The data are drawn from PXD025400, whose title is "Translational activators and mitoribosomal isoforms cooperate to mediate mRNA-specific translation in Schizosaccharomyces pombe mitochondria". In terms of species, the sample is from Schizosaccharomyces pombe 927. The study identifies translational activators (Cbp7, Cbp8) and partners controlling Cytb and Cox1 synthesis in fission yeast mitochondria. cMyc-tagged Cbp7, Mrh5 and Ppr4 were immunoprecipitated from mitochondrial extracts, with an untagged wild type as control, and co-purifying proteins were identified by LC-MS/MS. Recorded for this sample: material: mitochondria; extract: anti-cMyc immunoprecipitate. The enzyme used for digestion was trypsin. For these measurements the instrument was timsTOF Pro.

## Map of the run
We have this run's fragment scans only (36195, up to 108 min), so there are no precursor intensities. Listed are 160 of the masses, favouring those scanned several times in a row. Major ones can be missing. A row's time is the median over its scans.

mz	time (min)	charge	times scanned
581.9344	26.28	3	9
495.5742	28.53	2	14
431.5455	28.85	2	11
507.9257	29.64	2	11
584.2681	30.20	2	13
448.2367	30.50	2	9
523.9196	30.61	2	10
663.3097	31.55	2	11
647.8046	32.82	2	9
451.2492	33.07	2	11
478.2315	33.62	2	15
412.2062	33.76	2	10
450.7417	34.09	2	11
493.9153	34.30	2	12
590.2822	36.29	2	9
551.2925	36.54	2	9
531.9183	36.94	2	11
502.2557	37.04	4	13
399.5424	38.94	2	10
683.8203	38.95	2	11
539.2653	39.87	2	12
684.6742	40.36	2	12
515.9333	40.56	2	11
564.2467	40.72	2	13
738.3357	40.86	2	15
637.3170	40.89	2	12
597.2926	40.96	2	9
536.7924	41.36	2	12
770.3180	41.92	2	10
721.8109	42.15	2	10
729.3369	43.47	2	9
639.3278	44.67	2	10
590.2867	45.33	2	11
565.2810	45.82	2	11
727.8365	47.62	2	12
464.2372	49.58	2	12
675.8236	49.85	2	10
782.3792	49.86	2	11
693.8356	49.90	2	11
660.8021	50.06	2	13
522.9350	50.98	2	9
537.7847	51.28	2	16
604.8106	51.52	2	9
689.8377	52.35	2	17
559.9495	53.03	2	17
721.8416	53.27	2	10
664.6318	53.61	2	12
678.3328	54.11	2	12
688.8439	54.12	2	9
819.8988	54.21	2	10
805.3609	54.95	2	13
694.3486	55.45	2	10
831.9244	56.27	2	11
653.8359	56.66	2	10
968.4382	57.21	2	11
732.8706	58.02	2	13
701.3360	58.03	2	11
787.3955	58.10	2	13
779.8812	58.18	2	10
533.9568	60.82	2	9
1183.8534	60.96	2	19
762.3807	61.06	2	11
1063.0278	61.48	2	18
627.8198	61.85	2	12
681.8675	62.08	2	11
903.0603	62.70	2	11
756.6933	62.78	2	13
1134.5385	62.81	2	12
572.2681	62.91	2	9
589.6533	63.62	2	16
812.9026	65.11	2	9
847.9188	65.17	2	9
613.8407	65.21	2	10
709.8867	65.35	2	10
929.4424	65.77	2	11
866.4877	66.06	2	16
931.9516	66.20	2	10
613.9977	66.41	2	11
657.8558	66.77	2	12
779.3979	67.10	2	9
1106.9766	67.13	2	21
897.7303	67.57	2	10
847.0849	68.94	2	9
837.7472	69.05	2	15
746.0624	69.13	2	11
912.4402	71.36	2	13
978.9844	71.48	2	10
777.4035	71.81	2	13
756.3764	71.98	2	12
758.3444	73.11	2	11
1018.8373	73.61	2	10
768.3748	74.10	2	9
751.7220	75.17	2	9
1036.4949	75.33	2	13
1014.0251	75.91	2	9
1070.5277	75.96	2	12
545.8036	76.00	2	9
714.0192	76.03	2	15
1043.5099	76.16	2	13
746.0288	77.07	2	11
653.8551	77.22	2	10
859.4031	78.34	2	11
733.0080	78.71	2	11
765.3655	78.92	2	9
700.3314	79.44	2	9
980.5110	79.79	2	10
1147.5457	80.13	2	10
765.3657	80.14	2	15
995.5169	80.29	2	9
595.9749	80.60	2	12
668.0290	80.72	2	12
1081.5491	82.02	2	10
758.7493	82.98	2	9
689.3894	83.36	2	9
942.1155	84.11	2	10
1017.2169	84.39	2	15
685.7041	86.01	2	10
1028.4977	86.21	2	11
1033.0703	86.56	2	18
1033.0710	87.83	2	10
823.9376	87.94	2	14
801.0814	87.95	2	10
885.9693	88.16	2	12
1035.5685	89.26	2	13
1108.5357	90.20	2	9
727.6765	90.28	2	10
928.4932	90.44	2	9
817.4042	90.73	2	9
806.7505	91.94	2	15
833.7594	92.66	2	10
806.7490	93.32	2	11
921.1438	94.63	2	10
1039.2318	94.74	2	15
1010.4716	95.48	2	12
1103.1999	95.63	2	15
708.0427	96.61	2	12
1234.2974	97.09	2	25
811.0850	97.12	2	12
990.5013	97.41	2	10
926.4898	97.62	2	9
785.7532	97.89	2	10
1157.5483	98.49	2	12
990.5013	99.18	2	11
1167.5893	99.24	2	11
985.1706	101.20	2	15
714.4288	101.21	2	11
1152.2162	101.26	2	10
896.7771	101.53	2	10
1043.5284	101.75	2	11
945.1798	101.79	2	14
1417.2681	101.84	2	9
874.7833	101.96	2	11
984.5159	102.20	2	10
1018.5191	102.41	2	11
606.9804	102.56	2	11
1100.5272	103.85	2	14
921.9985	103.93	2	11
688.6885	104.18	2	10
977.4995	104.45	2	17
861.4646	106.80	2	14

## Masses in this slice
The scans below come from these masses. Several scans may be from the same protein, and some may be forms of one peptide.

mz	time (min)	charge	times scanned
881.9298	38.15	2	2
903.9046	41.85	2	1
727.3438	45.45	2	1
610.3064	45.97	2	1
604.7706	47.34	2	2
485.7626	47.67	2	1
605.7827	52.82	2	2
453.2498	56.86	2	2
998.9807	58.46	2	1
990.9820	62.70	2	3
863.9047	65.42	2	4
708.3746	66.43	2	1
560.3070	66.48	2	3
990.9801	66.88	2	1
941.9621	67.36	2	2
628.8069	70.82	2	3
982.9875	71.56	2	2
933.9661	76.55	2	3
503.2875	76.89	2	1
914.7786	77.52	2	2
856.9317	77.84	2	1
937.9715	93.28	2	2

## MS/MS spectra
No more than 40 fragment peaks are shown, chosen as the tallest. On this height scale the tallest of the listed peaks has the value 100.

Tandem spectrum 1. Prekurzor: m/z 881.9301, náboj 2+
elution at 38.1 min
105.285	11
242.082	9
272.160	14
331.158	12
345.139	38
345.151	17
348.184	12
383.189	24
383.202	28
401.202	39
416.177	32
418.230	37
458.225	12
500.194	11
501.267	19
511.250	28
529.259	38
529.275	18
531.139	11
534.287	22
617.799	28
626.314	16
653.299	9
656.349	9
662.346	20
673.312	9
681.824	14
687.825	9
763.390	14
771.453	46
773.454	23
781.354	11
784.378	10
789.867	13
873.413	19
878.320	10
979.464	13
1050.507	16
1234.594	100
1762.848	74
Ion assignments: 348.184 y3 +SNK | 534.287 y5 +SV | 662.346 y6 +Q | 763.390 y7 +T | 979.464 y9 +SE | 1050.507 y10 +A | 1234.594 y12 +PS | 617.799 y12(2+) | 681.824 y13(2+) +Q | 789.867 y15(2+) +SE | 272.160 b3 +ALS | 401.202 b4 +E | 529.259 b5 +Q | 626.314 b6 +P | 784.378 b8 +SA | 331.158 y3-NH3 | 673.312 y13-NH3(2+) | 781.354 y15-NH3(2+) | 383.189 b4-H2O | 511.250 b5-H2O | 501.267 a5 | 873.413 prec-NH3(2+) | 1762.848 prec | 345.139 int(SEQ) | 458.225 int(LSEQ)
Leading candidate: ALSEQPSASETQSVSNK (confidence 0.99)

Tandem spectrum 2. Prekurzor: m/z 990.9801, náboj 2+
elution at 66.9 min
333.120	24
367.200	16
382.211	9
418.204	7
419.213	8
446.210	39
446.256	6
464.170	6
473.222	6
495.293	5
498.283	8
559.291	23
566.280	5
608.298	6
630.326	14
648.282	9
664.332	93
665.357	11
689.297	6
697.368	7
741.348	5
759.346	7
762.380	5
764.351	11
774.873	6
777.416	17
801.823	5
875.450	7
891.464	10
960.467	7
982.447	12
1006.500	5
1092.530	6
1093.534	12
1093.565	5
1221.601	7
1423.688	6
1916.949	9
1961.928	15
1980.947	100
Ion assignments: 367.200 y3 +YGK | 664.332 y6 +PEA | 777.416 y7 +L | 891.464 y8 +N | 1092.530 y10 +SN | 333.120 b3 +M(ox)GQ | 446.210 b4 +I | 559.291 b5 +I | 630.326 b6 +A | 382.211 b4-CH4SO | 495.293 b5-CH4SO | 697.368 b7-CH4SO | 982.447 prec-NH3(2+) | 1980.947 prec
Leading candidate: M(ox)GQIIAMQSNNLPEAYGK (confidence 0.99)

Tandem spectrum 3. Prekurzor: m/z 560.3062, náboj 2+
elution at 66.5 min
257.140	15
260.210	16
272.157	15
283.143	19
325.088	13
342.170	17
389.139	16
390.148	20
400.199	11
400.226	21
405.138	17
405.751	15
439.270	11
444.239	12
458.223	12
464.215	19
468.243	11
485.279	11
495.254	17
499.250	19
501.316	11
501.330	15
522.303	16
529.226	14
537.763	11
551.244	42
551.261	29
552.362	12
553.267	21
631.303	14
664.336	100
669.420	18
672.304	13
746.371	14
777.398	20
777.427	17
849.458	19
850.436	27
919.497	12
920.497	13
Ion assignments: 464.215 y4 | 551.244 y5 +S | 664.336 y6 +L | 777.427 y7 +L | 919.497 y9 +AA | 272.157 b3 +TVA | 920.497 y9 iso1
Leading candidate: TVAALLSGEMK (confidence 0.99)

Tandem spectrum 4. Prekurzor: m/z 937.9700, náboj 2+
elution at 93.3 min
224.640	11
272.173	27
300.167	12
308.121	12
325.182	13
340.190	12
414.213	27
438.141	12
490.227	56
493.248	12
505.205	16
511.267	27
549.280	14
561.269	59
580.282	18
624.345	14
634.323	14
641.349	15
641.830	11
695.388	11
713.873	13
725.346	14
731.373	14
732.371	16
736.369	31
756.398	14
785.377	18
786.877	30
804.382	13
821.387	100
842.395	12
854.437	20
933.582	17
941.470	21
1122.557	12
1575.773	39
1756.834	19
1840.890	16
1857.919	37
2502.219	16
Ion assignments: 490.227 y4 | 561.269 y5 +A | 821.387 y7 +PY | 1122.557 y10 +TSL | 731.373 y13(2+) +PLE | 1575.773 y14 +N | 300.167 b2 +WI | 414.213 b3 +N | 511.267 b4 +P | 624.345 b5 +L | 854.437 b7 +ET | 941.470 b8 +S | 493.248 b4-H2O | 736.369 b6-NH3 | 272.173 a2 | 641.349 int(PLETSL)
Leading candidate: WINPLETSLPYAPDMK (confidence 0.99)

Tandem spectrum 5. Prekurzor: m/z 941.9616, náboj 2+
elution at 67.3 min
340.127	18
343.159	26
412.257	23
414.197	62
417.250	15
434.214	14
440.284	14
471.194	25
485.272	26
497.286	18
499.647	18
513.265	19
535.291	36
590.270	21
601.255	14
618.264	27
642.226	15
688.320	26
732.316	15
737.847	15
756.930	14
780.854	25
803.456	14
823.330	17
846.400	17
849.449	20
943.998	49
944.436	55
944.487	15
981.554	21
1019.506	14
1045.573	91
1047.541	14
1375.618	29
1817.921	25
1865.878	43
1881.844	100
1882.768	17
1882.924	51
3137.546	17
Ion assignments: 535.291 y5 | 849.449 y8 +NSI | 1045.573 y10 +PV | 471.194 b4 | 618.264 b5 +F | 340.127 b3-NH3 | 590.270 a5
Leading candidate: NNQNFGYPVNSIAVM(ox)AK (confidence 0.90)

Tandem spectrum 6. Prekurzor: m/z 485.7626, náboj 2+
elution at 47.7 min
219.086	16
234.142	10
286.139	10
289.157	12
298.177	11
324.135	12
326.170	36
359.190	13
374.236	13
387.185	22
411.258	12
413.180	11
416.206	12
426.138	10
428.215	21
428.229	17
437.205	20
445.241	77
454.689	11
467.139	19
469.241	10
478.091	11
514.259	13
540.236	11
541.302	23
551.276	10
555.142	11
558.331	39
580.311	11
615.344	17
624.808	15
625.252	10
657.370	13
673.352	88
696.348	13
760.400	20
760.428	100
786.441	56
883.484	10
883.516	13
Ion assignments: 234.142 y2 +SK | 445.241 y4 +PN | 558.331 y5 +L | 673.352 y6 +D | 786.441 y7 +I | 883.484 y8 +P | 298.177 b3 +SPI | 428.215 y4-NH3 | 541.302 y5-NH3 | 326.170 int(PID)
Leading candidate: SPIDLPNSK (confidence 0.99)

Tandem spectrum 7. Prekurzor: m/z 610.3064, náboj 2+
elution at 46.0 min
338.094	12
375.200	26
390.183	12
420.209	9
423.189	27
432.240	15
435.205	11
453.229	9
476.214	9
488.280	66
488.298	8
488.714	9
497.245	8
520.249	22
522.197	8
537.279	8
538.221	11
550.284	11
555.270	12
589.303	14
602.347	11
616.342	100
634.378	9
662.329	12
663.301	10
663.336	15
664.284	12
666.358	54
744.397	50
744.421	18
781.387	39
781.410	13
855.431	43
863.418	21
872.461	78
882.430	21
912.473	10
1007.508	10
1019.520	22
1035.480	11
Ion assignments: 375.200 y3 +AER | 488.280 y4 +L | 616.342 y5 +Q | 744.397 y6 +Q | 872.461 y7 +Q | 1019.520 y8 +F | 476.214 b4 | 855.431 y7-NH3 | 537.279 y9-NH3(2+)
Leading candidate: EAFQQQLAER (confidence 0.99)

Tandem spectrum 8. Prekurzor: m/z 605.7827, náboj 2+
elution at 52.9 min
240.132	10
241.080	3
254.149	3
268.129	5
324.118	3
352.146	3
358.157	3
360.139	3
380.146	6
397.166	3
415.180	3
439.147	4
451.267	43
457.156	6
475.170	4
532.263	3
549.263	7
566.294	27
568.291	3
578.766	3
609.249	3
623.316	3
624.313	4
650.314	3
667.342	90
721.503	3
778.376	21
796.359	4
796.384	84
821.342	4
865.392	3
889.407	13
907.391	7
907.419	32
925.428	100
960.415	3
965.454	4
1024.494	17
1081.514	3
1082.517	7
Ion assignments: 451.267 y3 +YLR | 566.294 y4 +D | 667.342 y5 +T | 796.384 y6 +E | 925.428 y7 +E | 1024.494 y8 +V | 1081.514 y9 +G | 415.180 b4 | 549.263 y4-NH3 | 650.314 y5-NH3 | 778.376 y6-H2O | 907.419 y7-H2O | 268.129 b3-H2O | 360.139 int(EET) | 380.146 int(TDY) | 475.170 int(EETD)
Leading candidate: EGVEETDYLR (confidence 0.99)

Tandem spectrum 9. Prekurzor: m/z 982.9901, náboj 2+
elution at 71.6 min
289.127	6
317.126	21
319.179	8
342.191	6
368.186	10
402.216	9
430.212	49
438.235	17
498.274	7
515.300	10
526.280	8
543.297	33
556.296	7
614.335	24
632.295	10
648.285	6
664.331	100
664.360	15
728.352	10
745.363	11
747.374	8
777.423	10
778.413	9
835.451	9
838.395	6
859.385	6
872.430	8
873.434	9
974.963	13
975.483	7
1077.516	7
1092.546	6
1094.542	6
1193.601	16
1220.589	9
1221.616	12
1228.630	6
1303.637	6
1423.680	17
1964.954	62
Against scan 2, this peptide measures about 15.98 Da lighter. Recurring here: scan 2's y6 and y7. Moved by the same mass: scan 2's b6 to 614.335.
Ion assignments: 438.235 y4 | 664.331 y6 +PE | 777.423 y7 +L | 1220.589 y11 | 317.126 b3 +MGQ | 430.212 b4 +I | 543.297 b5 +I | 614.335 b6 +A | 873.434 b8 +MQ | 728.352 b7-NH3 | 402.216 a4 | 515.300 a5 | 1964.954 prec
Leading candidate: MGQIIAMQSNNLPEAYGK (confidence 0.99)

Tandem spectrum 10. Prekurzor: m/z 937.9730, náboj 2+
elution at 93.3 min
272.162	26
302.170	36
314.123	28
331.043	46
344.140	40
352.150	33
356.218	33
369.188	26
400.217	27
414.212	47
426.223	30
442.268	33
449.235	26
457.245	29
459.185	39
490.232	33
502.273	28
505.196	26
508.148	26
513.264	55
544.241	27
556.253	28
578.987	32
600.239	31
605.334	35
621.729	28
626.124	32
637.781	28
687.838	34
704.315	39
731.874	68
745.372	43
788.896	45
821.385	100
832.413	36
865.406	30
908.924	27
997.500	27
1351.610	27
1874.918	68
The same precursor as scan 4 and at about the same time. The peaks in common include scan 4's b3, y4 and y7.
Ion assignments: 490.232 y4 | 821.385 y7 +PYA | 414.212 b3 +WIN | 544.241 y5-NH3
Leading candidate: WINPLETSLPYAPDMK (confidence 0.60)

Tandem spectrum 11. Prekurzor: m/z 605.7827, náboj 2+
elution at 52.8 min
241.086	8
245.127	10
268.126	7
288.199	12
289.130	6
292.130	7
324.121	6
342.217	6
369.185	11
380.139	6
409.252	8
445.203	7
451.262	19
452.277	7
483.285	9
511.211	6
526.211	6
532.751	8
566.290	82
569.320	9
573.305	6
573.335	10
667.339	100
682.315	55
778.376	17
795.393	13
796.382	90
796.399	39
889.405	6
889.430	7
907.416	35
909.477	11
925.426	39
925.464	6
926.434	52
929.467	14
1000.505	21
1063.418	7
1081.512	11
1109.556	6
The same precursor as scan 8 and at about the same time. Recurring here: scan 8's y3, y4, y5, y6, y7 and y9.
Ion assignments: 288.199 y2 +LR | 451.262 y3 +Y | 566.290 y4 +D | 667.339 y5 +T | 796.382 y6 +E | 925.426 y7 +E | 1081.512 y9 +GV | 778.376 y6-H2O | 907.416 y7-H2O | 532.751 y9-NH3(2+) | 268.126 b3-H2O | 526.211 b5-H2O
Leading candidate: EGVEETDYLR (confidence 0.99)

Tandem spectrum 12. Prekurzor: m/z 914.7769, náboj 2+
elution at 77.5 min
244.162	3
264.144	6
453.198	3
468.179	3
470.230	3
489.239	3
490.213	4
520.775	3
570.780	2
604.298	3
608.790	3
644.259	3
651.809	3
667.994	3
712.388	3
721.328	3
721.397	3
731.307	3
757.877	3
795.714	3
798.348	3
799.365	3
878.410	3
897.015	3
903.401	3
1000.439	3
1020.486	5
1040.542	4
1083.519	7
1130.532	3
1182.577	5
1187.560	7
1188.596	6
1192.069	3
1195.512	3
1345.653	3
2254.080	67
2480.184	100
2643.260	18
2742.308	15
Ion assignments: none made
Leading candidate: unassigned

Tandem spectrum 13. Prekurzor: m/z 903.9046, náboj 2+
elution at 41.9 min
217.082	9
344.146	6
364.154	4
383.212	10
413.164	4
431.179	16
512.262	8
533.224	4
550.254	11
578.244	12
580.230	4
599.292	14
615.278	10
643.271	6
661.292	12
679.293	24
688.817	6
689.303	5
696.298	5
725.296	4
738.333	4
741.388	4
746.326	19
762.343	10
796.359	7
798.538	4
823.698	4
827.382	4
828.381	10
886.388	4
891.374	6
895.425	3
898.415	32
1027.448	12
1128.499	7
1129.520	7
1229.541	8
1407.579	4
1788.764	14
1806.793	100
Ion assignments: 383.212 y3 +HAR | 512.262 y4 +E | 599.292 y5 +S | 827.382 y7 +NN | 898.415 y8 +A | 1027.448 y9 +E | 1128.499 y10 +T | 1229.541 y11 +T | 615.278 y11(2+) | 688.817 y12(2+) +F | 746.326 y13(2+) +D | 217.082 b2 +SE | 431.179 b4 +VD | 578.244 b5 +F | 679.293 b6 +T | 696.298 y6-NH3 | 413.164 b4-H2O | 661.292 b6-H2O | 762.343 b7-H2O | 891.374 b8-H2O | 1407.579 b13-NH3 | 550.254 a5 | 1806.793 prec | 344.146 int(EVD)
Leading candidate: SEVDFTTEANNSEHAR (confidence 0.99)

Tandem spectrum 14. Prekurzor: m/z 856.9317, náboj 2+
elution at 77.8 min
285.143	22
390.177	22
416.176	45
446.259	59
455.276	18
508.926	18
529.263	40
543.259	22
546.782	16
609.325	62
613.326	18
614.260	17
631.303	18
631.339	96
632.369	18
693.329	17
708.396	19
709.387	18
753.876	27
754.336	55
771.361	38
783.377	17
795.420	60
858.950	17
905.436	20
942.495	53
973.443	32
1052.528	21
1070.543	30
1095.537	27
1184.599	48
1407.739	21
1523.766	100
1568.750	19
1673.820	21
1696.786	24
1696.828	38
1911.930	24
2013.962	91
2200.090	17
Ion assignments: 446.259 y4 | 609.325 y5 +Y | 708.396 y6 +V | 795.420 y7 +S | 942.495 y8 +F | 1070.543 y9 +Q | 1184.599 y10 +N | 416.176 b4 | 529.263 b5 +L | 771.361 b7 +NQ | 1052.528 y9-H2O | 1407.739 y12-H2O | 754.336 b7-NH3 | 390.177 int(NQF)
Leading candidate: DTAQLNQFSVYGLEK (confidence 0.99)

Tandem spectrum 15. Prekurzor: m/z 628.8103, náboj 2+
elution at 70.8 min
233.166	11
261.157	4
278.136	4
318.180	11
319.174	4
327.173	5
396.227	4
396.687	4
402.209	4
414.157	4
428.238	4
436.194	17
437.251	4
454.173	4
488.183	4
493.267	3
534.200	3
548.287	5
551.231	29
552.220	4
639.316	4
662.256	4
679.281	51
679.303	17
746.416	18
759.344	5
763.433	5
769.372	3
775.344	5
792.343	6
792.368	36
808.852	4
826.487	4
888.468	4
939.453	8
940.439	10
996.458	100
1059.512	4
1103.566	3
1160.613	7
Ion assignments: 436.194 y3 +C(cam)TR | 551.231 y4 +D | 679.281 y5 +Q | 792.368 y6 +L | 396.687 y6(2+) | 996.458 y8 +GF | 261.157 b2 +FI | 318.180 b3 +G | 534.200 y4-NH3 | 662.256 y5-NH3 | 775.344 y6-NH3 | 233.166 a2
Leading candidate: FIGFLQDC(cam)TR (confidence 0.99)

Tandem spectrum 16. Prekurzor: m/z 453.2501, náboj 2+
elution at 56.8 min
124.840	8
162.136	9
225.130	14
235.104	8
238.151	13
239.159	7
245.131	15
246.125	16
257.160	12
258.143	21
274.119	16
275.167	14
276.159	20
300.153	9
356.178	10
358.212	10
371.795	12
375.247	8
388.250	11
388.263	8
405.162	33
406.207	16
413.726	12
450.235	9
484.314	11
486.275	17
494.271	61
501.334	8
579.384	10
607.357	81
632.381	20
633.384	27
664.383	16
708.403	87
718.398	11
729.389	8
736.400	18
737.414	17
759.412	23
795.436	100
Ion assignments: 275.167 y2 +QK | 388.250 y3 +I | 501.334 y4 +L | 632.381 y5 +M | 274.119 b2 +C(cam)L | 405.162 b3 +M | 257.160 y2-H2O | 258.143 y2-NH3 | 484.314 y4-NH3 | 246.125 a2
Leading candidate: C(cam)LMLIQK (confidence 0.99)

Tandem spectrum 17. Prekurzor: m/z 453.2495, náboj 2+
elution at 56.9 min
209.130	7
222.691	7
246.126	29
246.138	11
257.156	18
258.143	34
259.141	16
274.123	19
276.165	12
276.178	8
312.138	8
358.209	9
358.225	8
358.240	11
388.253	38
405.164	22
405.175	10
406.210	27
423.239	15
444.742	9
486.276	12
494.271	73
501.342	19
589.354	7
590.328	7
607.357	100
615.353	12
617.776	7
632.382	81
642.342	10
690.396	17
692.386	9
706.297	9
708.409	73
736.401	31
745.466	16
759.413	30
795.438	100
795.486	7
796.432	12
The same precursor as scan 16 and at about the same time. Recurring here: scan 16's b2, b3, y3, y4 and y5.
Ion assignments: 388.253 y3 +IQK | 501.342 y4 +L | 632.382 y5 +M | 745.466 y6 +L | 274.123 b2 +C(cam)L | 405.164 b3 +M | 258.143 y2-NH3 | 615.353 y5-NH3 | 246.126 a2 | 444.742 prec-NH3(2+) | 486.276 int(MLIQ)
Leading candidate: C(cam)LMLIQK (confidence 0.99)

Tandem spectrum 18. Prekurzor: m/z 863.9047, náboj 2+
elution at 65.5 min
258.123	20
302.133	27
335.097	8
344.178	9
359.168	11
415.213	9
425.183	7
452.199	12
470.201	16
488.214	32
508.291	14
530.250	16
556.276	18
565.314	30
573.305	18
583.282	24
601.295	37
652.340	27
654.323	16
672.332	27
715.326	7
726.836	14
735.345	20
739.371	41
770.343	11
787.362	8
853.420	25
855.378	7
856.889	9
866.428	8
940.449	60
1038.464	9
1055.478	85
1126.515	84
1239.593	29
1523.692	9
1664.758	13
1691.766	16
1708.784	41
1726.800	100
Ion assignments: 508.291 y4 | 565.314 y5 +G | 652.340 y6 +S | 739.371 y7 +S | 853.420 y8 +N | 940.449 y9 +S | 1055.478 y10 +D | 1126.515 y11 +A | 1239.593 y12 +L | 735.345 y14(2+) +TE | 258.123 b2 +WA | 359.168 b3 +T | 488.214 b4 +E | 601.295 b5 +L | 672.332 b6 +A | 787.362 b7 +D | 1038.464 y10-NH3 | 726.836 y14-NH3(2+) | 1523.692 y15-NH3 | 470.201 b4-H2O | 583.282 b5-H2O | 654.323 b6-H2O | 573.305 a5 | 855.378 prec-NH3(2+) | 1726.800 prec | 302.133 int(ATE) | 344.178 int(TEL)
Leading candidate: WATELADSNSSGFVSR (confidence 0.99)

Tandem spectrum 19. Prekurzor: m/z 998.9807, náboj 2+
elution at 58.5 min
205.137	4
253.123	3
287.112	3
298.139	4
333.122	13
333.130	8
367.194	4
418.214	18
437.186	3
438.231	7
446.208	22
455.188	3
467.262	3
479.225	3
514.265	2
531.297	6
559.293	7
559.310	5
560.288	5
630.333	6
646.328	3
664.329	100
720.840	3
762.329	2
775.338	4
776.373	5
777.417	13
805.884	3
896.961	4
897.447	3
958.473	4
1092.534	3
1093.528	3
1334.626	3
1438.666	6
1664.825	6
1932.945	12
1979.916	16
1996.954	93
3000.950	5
Relative to scan 2, the neutral mass is about 16.00 Da heavier. Shared peaks include that scan's b3, b4, b5, b6, y3, y6, y7 and y10.
Ion assignments: 367.194 y3 +YGK | 438.231 y4 +A | 664.329 y6 +PE | 777.417 y7 +L | 1092.534 y10 +SNN | 1438.666 y13 +AM(ox)Q | 776.373 y14(2+) +I | 1664.825 y15 +I | 896.961 y16(2+) +Q | 333.122 b3 +M(ox)GQ | 446.208 b4 +I | 559.293 b5 +I | 630.333 b6 +A | 646.328 y6-H2O | 418.214 a4 | 531.297 a5 | 1996.954 prec | 298.139 int(PEA) | 1093.528 y10 iso1
Leading candidate: M(ox)GQIIAM(ox)QSNNLPEAYGK (confidence 0.99)

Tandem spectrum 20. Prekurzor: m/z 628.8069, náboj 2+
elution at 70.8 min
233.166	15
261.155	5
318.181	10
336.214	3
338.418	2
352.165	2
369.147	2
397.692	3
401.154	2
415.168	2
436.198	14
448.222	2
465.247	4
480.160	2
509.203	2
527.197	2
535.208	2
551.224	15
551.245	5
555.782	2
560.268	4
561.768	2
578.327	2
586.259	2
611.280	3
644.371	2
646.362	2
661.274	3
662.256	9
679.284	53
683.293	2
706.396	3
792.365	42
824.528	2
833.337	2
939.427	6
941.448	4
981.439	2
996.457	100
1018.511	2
Same precursor as scan 15 and at about the same time. The peaks in common include scan 15's b2, b3, y3, y4, y5, y6 and y8.
Ion assignments: 436.198 y3 +C(cam)TR | 551.224 y4 +D | 679.284 y5 +Q | 792.365 y6 +L | 939.427 y7 +F | 996.457 y8 +G | 261.155 b2 +FI | 318.181 b3 +G | 465.247 b4 +F | 578.327 b5 +L | 706.396 b6 +Q | 981.439 b8 +DC(cam) | 661.274 y5-H2O | 662.256 y5-NH3 | 233.166 a2
Leading candidate: FIGFLQDC(cam)TR (confidence 0.99)

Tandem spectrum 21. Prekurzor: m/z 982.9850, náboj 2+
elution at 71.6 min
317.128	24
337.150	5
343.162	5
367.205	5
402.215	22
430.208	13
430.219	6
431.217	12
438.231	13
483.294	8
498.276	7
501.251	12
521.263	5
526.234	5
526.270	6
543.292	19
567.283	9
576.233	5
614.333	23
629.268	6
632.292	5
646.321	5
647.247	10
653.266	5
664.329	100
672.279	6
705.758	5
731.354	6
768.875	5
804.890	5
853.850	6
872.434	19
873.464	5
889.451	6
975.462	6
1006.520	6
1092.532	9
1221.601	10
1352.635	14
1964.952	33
Same precursor as scan 9 and at about the same time. Recurring here: scan 9's b3, b4, b5, b6, y4 and y6.
Ion assignments: 438.231 y4 | 567.283 y5 +E | 664.329 y6 +P | 1092.532 y10 | 317.128 b3 +MGQ | 430.208 b4 +I | 543.292 b5 +I | 614.333 b6 +A | 646.321 y6-H2O | 873.464 y8-H2O | 526.270 b5-NH3 | 402.215 a4 | 1964.952 prec
Leading candidate: MGQIIAMQSNNLPEAYGK (confidence 0.90)

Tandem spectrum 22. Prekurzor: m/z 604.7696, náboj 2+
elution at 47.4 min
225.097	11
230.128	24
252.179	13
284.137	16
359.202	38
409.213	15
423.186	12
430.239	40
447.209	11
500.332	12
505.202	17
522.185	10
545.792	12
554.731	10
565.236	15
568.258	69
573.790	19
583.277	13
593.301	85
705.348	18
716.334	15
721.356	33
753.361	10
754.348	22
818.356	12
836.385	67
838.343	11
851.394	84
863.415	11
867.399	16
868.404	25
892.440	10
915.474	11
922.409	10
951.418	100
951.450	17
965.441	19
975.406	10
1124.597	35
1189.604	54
Ion assignments: 359.202 y3 +SPR | 430.239 y4 +A | 593.301 y5 +Y | 721.356 y6 +Q | 836.385 y7 +D | 951.418 y8 +D | 230.128 a2
Leading candidate: AWDDQYASPR (confidence 0.99)

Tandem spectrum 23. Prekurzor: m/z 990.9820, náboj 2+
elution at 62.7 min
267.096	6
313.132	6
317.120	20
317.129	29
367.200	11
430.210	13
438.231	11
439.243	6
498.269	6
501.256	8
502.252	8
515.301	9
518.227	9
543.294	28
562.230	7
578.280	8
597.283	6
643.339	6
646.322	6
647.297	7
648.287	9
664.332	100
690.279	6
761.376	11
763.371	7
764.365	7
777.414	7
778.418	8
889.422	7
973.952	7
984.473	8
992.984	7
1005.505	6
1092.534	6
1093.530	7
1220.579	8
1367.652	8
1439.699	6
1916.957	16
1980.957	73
Same precursor as scan 2, but 4 min earlier. A modification may sit on another residue here, which would move the fragments between the two sites. Shared peaks include scan 2's y3, y6, y7 and y10.
Ion assignments: 367.200 y3 +YGK | 438.231 y4 +A | 664.332 y6 +PE | 777.414 y7 +L | 1005.505 y9 +NN | 1092.534 y10 +S | 1220.579 y11 +Q | 1367.652 y12 +M(ox) | 317.129 b3 +MGQ | 430.210 b4 +I | 543.294 b5 +I | 761.376 b7 +AM(ox) | 889.422 b8 +Q | 646.322 y6-H2O | 647.297 y6-NH3 | 515.301 a5 | 1980.957 prec | 518.227 int(PEAYG) | 1093.530 y10 iso1
Leading candidate: MGQIIAM(ox)QSNNLPEAYGK (confidence 0.99)

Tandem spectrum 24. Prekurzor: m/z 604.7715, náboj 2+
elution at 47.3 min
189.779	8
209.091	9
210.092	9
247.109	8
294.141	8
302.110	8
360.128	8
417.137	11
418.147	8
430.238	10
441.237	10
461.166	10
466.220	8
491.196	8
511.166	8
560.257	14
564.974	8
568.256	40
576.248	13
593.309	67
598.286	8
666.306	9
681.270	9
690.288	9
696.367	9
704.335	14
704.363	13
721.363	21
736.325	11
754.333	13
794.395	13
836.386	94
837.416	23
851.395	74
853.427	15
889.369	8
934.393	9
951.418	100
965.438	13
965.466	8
The same precursor as scan 22 and at about the same time. The peaks in common include scan 22's y4, y5, y6, y7 and y8.
Ion assignments: 430.238 y4 | 593.309 y5 +Y | 721.363 y6 +Q | 836.386 y7 +D | 951.418 y8 +D | 704.335 y6-NH3 | 934.393 y8-NH3 | 560.257 y9-H2O(2+) | 417.137 int(WDD)
Leading candidate: AWDDQYASPR (confidence 0.99)

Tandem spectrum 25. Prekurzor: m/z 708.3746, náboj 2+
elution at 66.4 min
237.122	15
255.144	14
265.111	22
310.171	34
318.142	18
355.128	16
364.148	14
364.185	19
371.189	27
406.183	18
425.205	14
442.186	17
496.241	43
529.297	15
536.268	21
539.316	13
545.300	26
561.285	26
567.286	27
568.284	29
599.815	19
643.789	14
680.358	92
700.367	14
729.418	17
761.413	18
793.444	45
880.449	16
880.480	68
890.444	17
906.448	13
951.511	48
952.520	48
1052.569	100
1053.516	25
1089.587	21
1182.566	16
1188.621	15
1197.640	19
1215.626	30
Ion assignments: 310.171 y2 +YK | 425.205 y3 +D | 496.241 y4 +A | 567.286 y5 +A | 680.358 y6 +I | 793.444 y7 +I | 880.480 y8 +S | 951.511 y9 +A | 1052.569 y10 +T | 1215.626 y11 +Y | 364.185 b3 +TVY | 536.268 b5 +TA | 599.815 y11-NH3(2+) | 952.520 y9 iso1
Leading candidate: TVYTASIIAADYK (confidence 0.99)
Likely co-fragmented peptide: AYEYESIDDALK, charge 2, m/z 708.83; its peaks: 364.148 b3 | 561.285 y5 | 890.444 y8 | 1053.516 y9

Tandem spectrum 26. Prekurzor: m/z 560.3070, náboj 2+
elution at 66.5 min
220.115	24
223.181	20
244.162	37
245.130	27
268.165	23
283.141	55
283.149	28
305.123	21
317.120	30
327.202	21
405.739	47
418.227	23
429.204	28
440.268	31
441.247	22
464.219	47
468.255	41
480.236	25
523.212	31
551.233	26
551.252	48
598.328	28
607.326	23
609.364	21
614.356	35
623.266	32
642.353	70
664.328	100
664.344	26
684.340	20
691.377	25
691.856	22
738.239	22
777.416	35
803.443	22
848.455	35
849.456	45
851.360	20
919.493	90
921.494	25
The same precursor as scan 3 and at about the same time. Recurring here: scan 3's y4, y5, y6, y7 and y9.
Ion assignments: 464.219 y4 | 551.252 y5 +S | 664.328 y6 +L | 777.416 y7 +L | 848.455 y8 +A | 919.493 y9 +A | 244.162 a3
Leading candidate: TVAALLSGEMK (confidence 0.99)

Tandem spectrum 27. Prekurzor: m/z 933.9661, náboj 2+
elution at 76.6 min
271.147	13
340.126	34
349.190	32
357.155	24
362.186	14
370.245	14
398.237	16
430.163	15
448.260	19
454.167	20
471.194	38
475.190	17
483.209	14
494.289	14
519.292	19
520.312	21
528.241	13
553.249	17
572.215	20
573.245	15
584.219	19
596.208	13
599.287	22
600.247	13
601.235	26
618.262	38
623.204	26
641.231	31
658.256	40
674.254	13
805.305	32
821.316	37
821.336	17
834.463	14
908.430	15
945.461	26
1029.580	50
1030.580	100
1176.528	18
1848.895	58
Relative to scan 5, this peptide measures about 15.99 Da lighter. The peaks in common include that scan's b4 and b5. Shifted by that mass: that scan's y5 to 519.292, y10 to 1029.580.
Ion assignments: 349.190 y3 +MAK | 448.260 y4 +V | 519.292 y5 +A | 1029.580 y10 | 357.155 b3 +NNQ | 471.194 b4 +N | 618.262 b5 +F | 340.126 b3-NH3 | 454.167 b4-NH3 | 600.247 b5-H2O | 601.235 b5-NH3 | 658.256 b6-NH3 | 821.316 b7-NH3
Leading candidate: NNQNFGYPVNSIAVMAK (confidence 0.90)

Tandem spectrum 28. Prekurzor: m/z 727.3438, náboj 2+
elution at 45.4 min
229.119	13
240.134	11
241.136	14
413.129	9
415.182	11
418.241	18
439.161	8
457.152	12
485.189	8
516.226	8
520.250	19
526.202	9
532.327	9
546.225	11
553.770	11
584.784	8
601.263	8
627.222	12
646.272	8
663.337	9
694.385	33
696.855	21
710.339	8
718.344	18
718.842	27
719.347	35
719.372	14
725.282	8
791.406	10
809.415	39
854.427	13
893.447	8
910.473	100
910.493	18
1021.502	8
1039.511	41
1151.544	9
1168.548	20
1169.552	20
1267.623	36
Compared with scan 8, the neutral mass is about 243.12 Da heavier. Shared peaks include that scan's b4. Shifted by that mass: scan 8's y3 to 694.385 (y5 here), y4 to 809.415 (y6 here), y5 to 910.473 (y7 here), y6 to 1039.511 (y8 here), y7 to 1168.548 (y9 here).
Ion assignments: 418.241 y3 +RDK | 694.385 y5 +YL | 809.415 y6 +D | 910.473 y7 +T | 1039.511 y8 +E | 520.250 y8(2+) | 1168.548 y9 +E | 584.784 y9(2+) | 1267.623 y10 +V | 415.182 b4 | 791.406 y6-H2O | 893.447 y7-NH3 | 1021.502 y8-H2O | 1151.544 y9-NH3 | 718.344 prec-H2O(2+) | 718.842 prec-NH3(2+) | 229.119 int(VE) | 719.347 prec-NH3(2+) iso1 | 1169.552 y9 iso1
Leading candidate: EGVEETDYLRDK (confidence 0.99)

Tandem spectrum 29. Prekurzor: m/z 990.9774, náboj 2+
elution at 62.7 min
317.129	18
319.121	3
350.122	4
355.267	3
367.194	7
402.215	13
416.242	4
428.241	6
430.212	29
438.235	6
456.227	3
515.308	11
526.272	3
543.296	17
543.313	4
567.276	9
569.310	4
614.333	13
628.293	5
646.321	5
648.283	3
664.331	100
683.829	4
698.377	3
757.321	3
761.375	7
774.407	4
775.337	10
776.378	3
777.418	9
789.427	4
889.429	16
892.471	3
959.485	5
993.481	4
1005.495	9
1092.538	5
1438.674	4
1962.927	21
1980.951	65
The same precursor as scan 2, but 4 min earlier. A modification may sit on another residue here, which would move the fragments between the two sites. Recurring here: scan 2's y3, y6, y7 and y10.
Ion assignments: 367.194 y3 +YGK | 438.235 y4 +A | 567.276 y5 +E | 664.331 y6 +P | 777.418 y7 +L | 1005.495 y9 +NN | 1092.538 y10 +S | 1438.674 y13 +AM(ox)Q | 776.378 y14(2+) +I | 317.129 b3 +MGQ | 430.212 b4 +I | 543.296 b5 +I | 614.333 b6 +A | 761.375 b7 +M(ox) | 889.429 b8 +Q | 646.321 y6-H2O | 526.272 b5-NH3 | 402.215 a4 | 1980.951 prec
Leading candidate: MGQIIAM(ox)QSNNLPEAYGK (confidence 0.99)

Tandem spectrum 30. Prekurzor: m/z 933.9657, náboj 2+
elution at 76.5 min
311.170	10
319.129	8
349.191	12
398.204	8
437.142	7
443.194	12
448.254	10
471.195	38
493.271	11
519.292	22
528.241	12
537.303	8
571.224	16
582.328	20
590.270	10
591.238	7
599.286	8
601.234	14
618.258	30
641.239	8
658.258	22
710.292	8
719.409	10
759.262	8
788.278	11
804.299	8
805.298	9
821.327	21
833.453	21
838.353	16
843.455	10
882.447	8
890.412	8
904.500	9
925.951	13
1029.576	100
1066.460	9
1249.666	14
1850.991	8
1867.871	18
Same precursor as scan 27 and at about the same time. Shared peaks include scan 27's b4, b5, y3, y4, y5 and y10.
Ion assignments: 349.191 y3 +MAK | 448.254 y4 +V | 519.292 y5 +A | 719.409 y7 +SI | 833.453 y8 +N | 1029.576 y10 +PV | 1249.666 y12 +GY | 471.195 b4 | 618.258 b5 +F | 838.353 b7 +GY | 601.234 b5-NH3 | 658.258 b6-NH3 | 821.327 b7-NH3 | 590.270 a5 | 311.170 int(PVN) | 398.204 int(PVNS) | 582.328 int(PVNSIA)
Leading candidate: NNQNFGYPVNSIAVMAK (confidence 0.99)

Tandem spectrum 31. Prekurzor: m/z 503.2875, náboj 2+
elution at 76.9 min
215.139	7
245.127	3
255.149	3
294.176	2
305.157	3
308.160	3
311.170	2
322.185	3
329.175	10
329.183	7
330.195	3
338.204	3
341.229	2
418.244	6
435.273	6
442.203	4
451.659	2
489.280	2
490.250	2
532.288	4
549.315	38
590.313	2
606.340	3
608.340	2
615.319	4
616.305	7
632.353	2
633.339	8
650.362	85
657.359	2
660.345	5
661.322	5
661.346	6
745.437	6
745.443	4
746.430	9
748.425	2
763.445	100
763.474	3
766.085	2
Ion assignments: 322.185 y2 +FR | 435.273 y3 +L | 549.315 y4 +N | 650.362 y5 +T | 763.445 y6 +L | 305.157 y2-NH3 | 418.244 y3-NH3 | 532.288 y4-NH3 | 632.353 y5-H2O | 633.339 y5-NH3 | 745.437 y6-H2O | 338.204 b3-H2O | 215.139 a2 | 311.170 int(LTN-H2O) | 329.183 int(LTN)
Leading candidate: EILTNLFR (confidence 0.99)

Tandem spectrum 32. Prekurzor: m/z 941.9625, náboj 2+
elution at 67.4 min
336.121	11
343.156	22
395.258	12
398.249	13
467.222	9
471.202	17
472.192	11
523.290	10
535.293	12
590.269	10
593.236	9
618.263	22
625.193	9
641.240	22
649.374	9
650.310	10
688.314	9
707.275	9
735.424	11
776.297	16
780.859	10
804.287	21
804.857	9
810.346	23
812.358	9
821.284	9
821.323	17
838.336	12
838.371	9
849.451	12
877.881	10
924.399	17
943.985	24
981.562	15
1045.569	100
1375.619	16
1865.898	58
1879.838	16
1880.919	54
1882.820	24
The same precursor as scan 5 and at about the same time. Shared peaks include that scan's b4, b5, y5, y8 and y10.
Ion assignments: 535.293 y5 | 849.451 y8 +NSI | 1045.569 y10 +PV | 523.290 y10(2+) | 471.202 b4 | 618.263 b5 +F | 821.323 b7-NH3 | 590.269 a5
Leading candidate: NNQNFGYPVNSIAVM(ox)AK (confidence 0.90)

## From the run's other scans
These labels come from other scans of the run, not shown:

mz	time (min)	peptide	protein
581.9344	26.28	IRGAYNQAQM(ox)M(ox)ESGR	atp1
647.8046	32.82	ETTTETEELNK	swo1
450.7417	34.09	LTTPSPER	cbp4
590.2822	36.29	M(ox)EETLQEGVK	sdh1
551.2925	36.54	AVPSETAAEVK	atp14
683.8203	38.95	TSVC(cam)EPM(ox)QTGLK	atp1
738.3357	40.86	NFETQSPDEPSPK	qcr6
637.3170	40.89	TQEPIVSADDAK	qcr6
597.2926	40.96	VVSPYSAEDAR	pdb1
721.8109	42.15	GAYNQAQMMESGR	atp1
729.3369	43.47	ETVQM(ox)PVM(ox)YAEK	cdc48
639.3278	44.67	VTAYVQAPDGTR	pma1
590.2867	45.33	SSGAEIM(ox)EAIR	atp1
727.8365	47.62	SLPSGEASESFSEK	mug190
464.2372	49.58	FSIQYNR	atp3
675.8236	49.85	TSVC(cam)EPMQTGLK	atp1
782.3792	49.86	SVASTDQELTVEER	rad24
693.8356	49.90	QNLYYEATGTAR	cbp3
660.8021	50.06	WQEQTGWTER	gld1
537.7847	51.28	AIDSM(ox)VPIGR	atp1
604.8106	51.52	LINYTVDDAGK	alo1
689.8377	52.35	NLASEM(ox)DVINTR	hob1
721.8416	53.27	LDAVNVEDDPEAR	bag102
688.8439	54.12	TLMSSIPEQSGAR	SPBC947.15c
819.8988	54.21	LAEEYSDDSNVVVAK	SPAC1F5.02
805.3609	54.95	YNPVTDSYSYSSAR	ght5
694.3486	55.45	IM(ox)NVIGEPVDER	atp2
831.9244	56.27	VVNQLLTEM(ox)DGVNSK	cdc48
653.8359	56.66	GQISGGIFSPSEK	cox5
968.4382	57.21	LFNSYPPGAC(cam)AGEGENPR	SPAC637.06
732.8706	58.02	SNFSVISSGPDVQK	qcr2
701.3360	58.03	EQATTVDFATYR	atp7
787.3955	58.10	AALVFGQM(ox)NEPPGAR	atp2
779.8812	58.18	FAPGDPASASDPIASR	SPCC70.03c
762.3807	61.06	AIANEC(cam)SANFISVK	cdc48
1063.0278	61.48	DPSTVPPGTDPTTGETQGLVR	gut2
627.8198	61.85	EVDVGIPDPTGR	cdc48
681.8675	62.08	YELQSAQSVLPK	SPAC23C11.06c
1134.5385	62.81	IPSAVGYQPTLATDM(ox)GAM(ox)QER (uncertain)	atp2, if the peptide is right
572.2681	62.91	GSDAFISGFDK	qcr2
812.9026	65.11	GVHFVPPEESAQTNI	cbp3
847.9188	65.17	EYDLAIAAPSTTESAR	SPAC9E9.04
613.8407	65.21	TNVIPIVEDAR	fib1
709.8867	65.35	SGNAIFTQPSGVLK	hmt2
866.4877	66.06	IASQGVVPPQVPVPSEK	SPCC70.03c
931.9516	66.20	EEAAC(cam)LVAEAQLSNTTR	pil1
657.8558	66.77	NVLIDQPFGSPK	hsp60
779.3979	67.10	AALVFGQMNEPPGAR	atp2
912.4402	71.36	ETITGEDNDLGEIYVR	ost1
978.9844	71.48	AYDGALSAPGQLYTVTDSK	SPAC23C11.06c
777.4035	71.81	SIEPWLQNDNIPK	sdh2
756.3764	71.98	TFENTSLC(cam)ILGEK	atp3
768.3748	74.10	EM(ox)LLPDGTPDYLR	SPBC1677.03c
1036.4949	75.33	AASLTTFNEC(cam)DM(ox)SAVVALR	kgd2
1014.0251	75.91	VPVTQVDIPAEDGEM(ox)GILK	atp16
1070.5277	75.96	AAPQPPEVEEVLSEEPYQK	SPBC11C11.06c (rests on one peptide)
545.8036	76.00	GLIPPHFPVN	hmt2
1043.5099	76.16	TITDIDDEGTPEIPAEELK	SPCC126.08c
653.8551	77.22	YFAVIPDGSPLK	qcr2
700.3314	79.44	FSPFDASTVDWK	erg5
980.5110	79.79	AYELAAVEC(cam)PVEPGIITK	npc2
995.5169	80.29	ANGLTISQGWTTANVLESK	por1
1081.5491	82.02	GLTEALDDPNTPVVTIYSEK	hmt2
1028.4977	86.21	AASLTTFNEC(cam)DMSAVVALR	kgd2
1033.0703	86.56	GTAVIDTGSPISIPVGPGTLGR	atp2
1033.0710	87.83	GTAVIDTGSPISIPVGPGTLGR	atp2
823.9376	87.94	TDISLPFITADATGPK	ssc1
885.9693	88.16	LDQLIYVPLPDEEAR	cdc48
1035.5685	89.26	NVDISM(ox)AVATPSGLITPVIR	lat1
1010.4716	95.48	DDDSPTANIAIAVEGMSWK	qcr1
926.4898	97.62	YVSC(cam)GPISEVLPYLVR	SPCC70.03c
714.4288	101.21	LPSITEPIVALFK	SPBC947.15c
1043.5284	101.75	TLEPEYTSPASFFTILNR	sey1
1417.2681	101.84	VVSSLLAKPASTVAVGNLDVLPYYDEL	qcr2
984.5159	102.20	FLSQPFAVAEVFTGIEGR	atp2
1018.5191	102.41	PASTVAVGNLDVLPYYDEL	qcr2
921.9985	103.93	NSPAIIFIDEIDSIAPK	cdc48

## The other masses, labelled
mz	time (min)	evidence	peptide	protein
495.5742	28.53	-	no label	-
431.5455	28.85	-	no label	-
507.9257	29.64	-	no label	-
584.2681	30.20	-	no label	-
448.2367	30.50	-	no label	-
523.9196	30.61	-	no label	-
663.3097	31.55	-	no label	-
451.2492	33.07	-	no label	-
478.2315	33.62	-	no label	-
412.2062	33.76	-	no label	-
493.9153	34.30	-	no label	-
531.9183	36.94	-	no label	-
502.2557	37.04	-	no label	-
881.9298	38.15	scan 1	ALSEQPSASETQSVSNK	plh1
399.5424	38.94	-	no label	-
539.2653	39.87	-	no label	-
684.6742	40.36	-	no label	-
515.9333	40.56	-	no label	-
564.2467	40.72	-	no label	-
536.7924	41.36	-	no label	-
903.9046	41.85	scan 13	SEVDFTTEANNSEHAR	SPAC10F6.14c
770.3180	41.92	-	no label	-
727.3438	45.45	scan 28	EGVEETDYLRDK	SPAC10F6.14c
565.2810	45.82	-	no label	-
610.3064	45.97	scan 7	EAFQQQLAER	SPAC10F6.14c
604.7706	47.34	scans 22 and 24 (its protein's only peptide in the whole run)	AWDDQYASPR	trs85-2 (rests on one peptide)
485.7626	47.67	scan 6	SPIDLPNSK	plh1
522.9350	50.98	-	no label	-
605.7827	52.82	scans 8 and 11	EGVEETDYLR	SPAC10F6.14c
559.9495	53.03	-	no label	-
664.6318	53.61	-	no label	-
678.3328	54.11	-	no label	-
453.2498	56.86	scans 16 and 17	C(cam)LMLIQK	SPAC10F6.14c
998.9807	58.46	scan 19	M(ox)GQIIAM(ox)QSNNLPEAYGK	SPAC10F6.14c
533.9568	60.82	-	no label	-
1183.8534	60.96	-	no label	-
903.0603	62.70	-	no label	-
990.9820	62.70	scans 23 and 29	MGQIIAM(ox)QSNNLPEAYGK	SPAC10F6.14c
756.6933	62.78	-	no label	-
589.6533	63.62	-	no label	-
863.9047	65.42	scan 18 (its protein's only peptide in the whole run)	WATELADSNSSGFVSR	tvp23 (rests on one peptide)
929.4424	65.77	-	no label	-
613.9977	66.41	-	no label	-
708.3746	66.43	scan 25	TVYTASIIAADYK	SPAC10F6.14c
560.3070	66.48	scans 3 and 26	TVAALLSGEMK	plh1
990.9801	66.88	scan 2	M(ox)GQIIAMQSNNLPEAYGK	SPAC10F6.14c
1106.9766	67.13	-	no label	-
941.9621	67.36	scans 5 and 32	NNQNFGYPVNSIAVM(ox)AK	SPAC10F6.14c
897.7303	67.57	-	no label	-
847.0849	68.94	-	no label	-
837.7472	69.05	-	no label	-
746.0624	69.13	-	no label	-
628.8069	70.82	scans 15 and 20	FIGFLQDC(cam)TR	SPAC10F6.14c
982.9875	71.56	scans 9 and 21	MGQIIAMQSNNLPEAYGK	SPAC10F6.14c
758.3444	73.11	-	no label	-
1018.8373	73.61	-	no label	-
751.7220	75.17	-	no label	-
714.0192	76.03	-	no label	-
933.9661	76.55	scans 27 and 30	NNQNFGYPVNSIAVMAK	SPAC10F6.14c
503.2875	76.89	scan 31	EILTNLFR	SPAC10F6.14c
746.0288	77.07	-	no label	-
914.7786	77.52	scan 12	no label	-
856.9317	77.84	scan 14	DTAQLNQFSVYGLEK	plh1
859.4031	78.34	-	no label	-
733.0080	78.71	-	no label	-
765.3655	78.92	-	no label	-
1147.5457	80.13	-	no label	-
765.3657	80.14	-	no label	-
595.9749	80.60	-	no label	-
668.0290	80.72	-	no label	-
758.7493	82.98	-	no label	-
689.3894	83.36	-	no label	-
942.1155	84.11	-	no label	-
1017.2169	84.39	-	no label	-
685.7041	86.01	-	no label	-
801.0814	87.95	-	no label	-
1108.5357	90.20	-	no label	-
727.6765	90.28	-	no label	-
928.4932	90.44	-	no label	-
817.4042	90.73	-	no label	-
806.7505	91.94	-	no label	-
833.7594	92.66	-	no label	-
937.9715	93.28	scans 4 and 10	WINPLETSLPYAPDMK	plh1
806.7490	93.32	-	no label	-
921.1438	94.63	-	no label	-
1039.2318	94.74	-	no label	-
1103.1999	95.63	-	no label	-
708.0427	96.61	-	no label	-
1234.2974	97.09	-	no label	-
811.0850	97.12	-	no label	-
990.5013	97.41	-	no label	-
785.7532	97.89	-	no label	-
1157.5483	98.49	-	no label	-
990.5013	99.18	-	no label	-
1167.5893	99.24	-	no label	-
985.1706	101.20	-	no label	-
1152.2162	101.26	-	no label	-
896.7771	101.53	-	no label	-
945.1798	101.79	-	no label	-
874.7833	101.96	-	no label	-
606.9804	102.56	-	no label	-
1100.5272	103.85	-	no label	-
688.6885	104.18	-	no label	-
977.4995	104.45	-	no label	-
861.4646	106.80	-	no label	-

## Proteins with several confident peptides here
- Scans 1, 3, 4, 6, 14 and 26: 5 peptides of Phospholipid:diacylglycerol acyltransferase (plh1, O94680). These scans cover residues 18-26, 31-47, 339-364 and 473-488 of its 632 residues. Scan 10 may belong here too.
- Scans 2, 5, 7, 8, 9, 11, 13, 15, 16, 17, 19, 20, 21, 23, 25, 27, 28, 29, 30, 31 and 32: 10 peptides of ABC1 family protein C10F6.14c (SPAC10F6.14c, O42653). These scans cover residues 79-91, 127-144, 253-280, 321-328, 435-444, 447-456 and 467-490 of its 535 residues.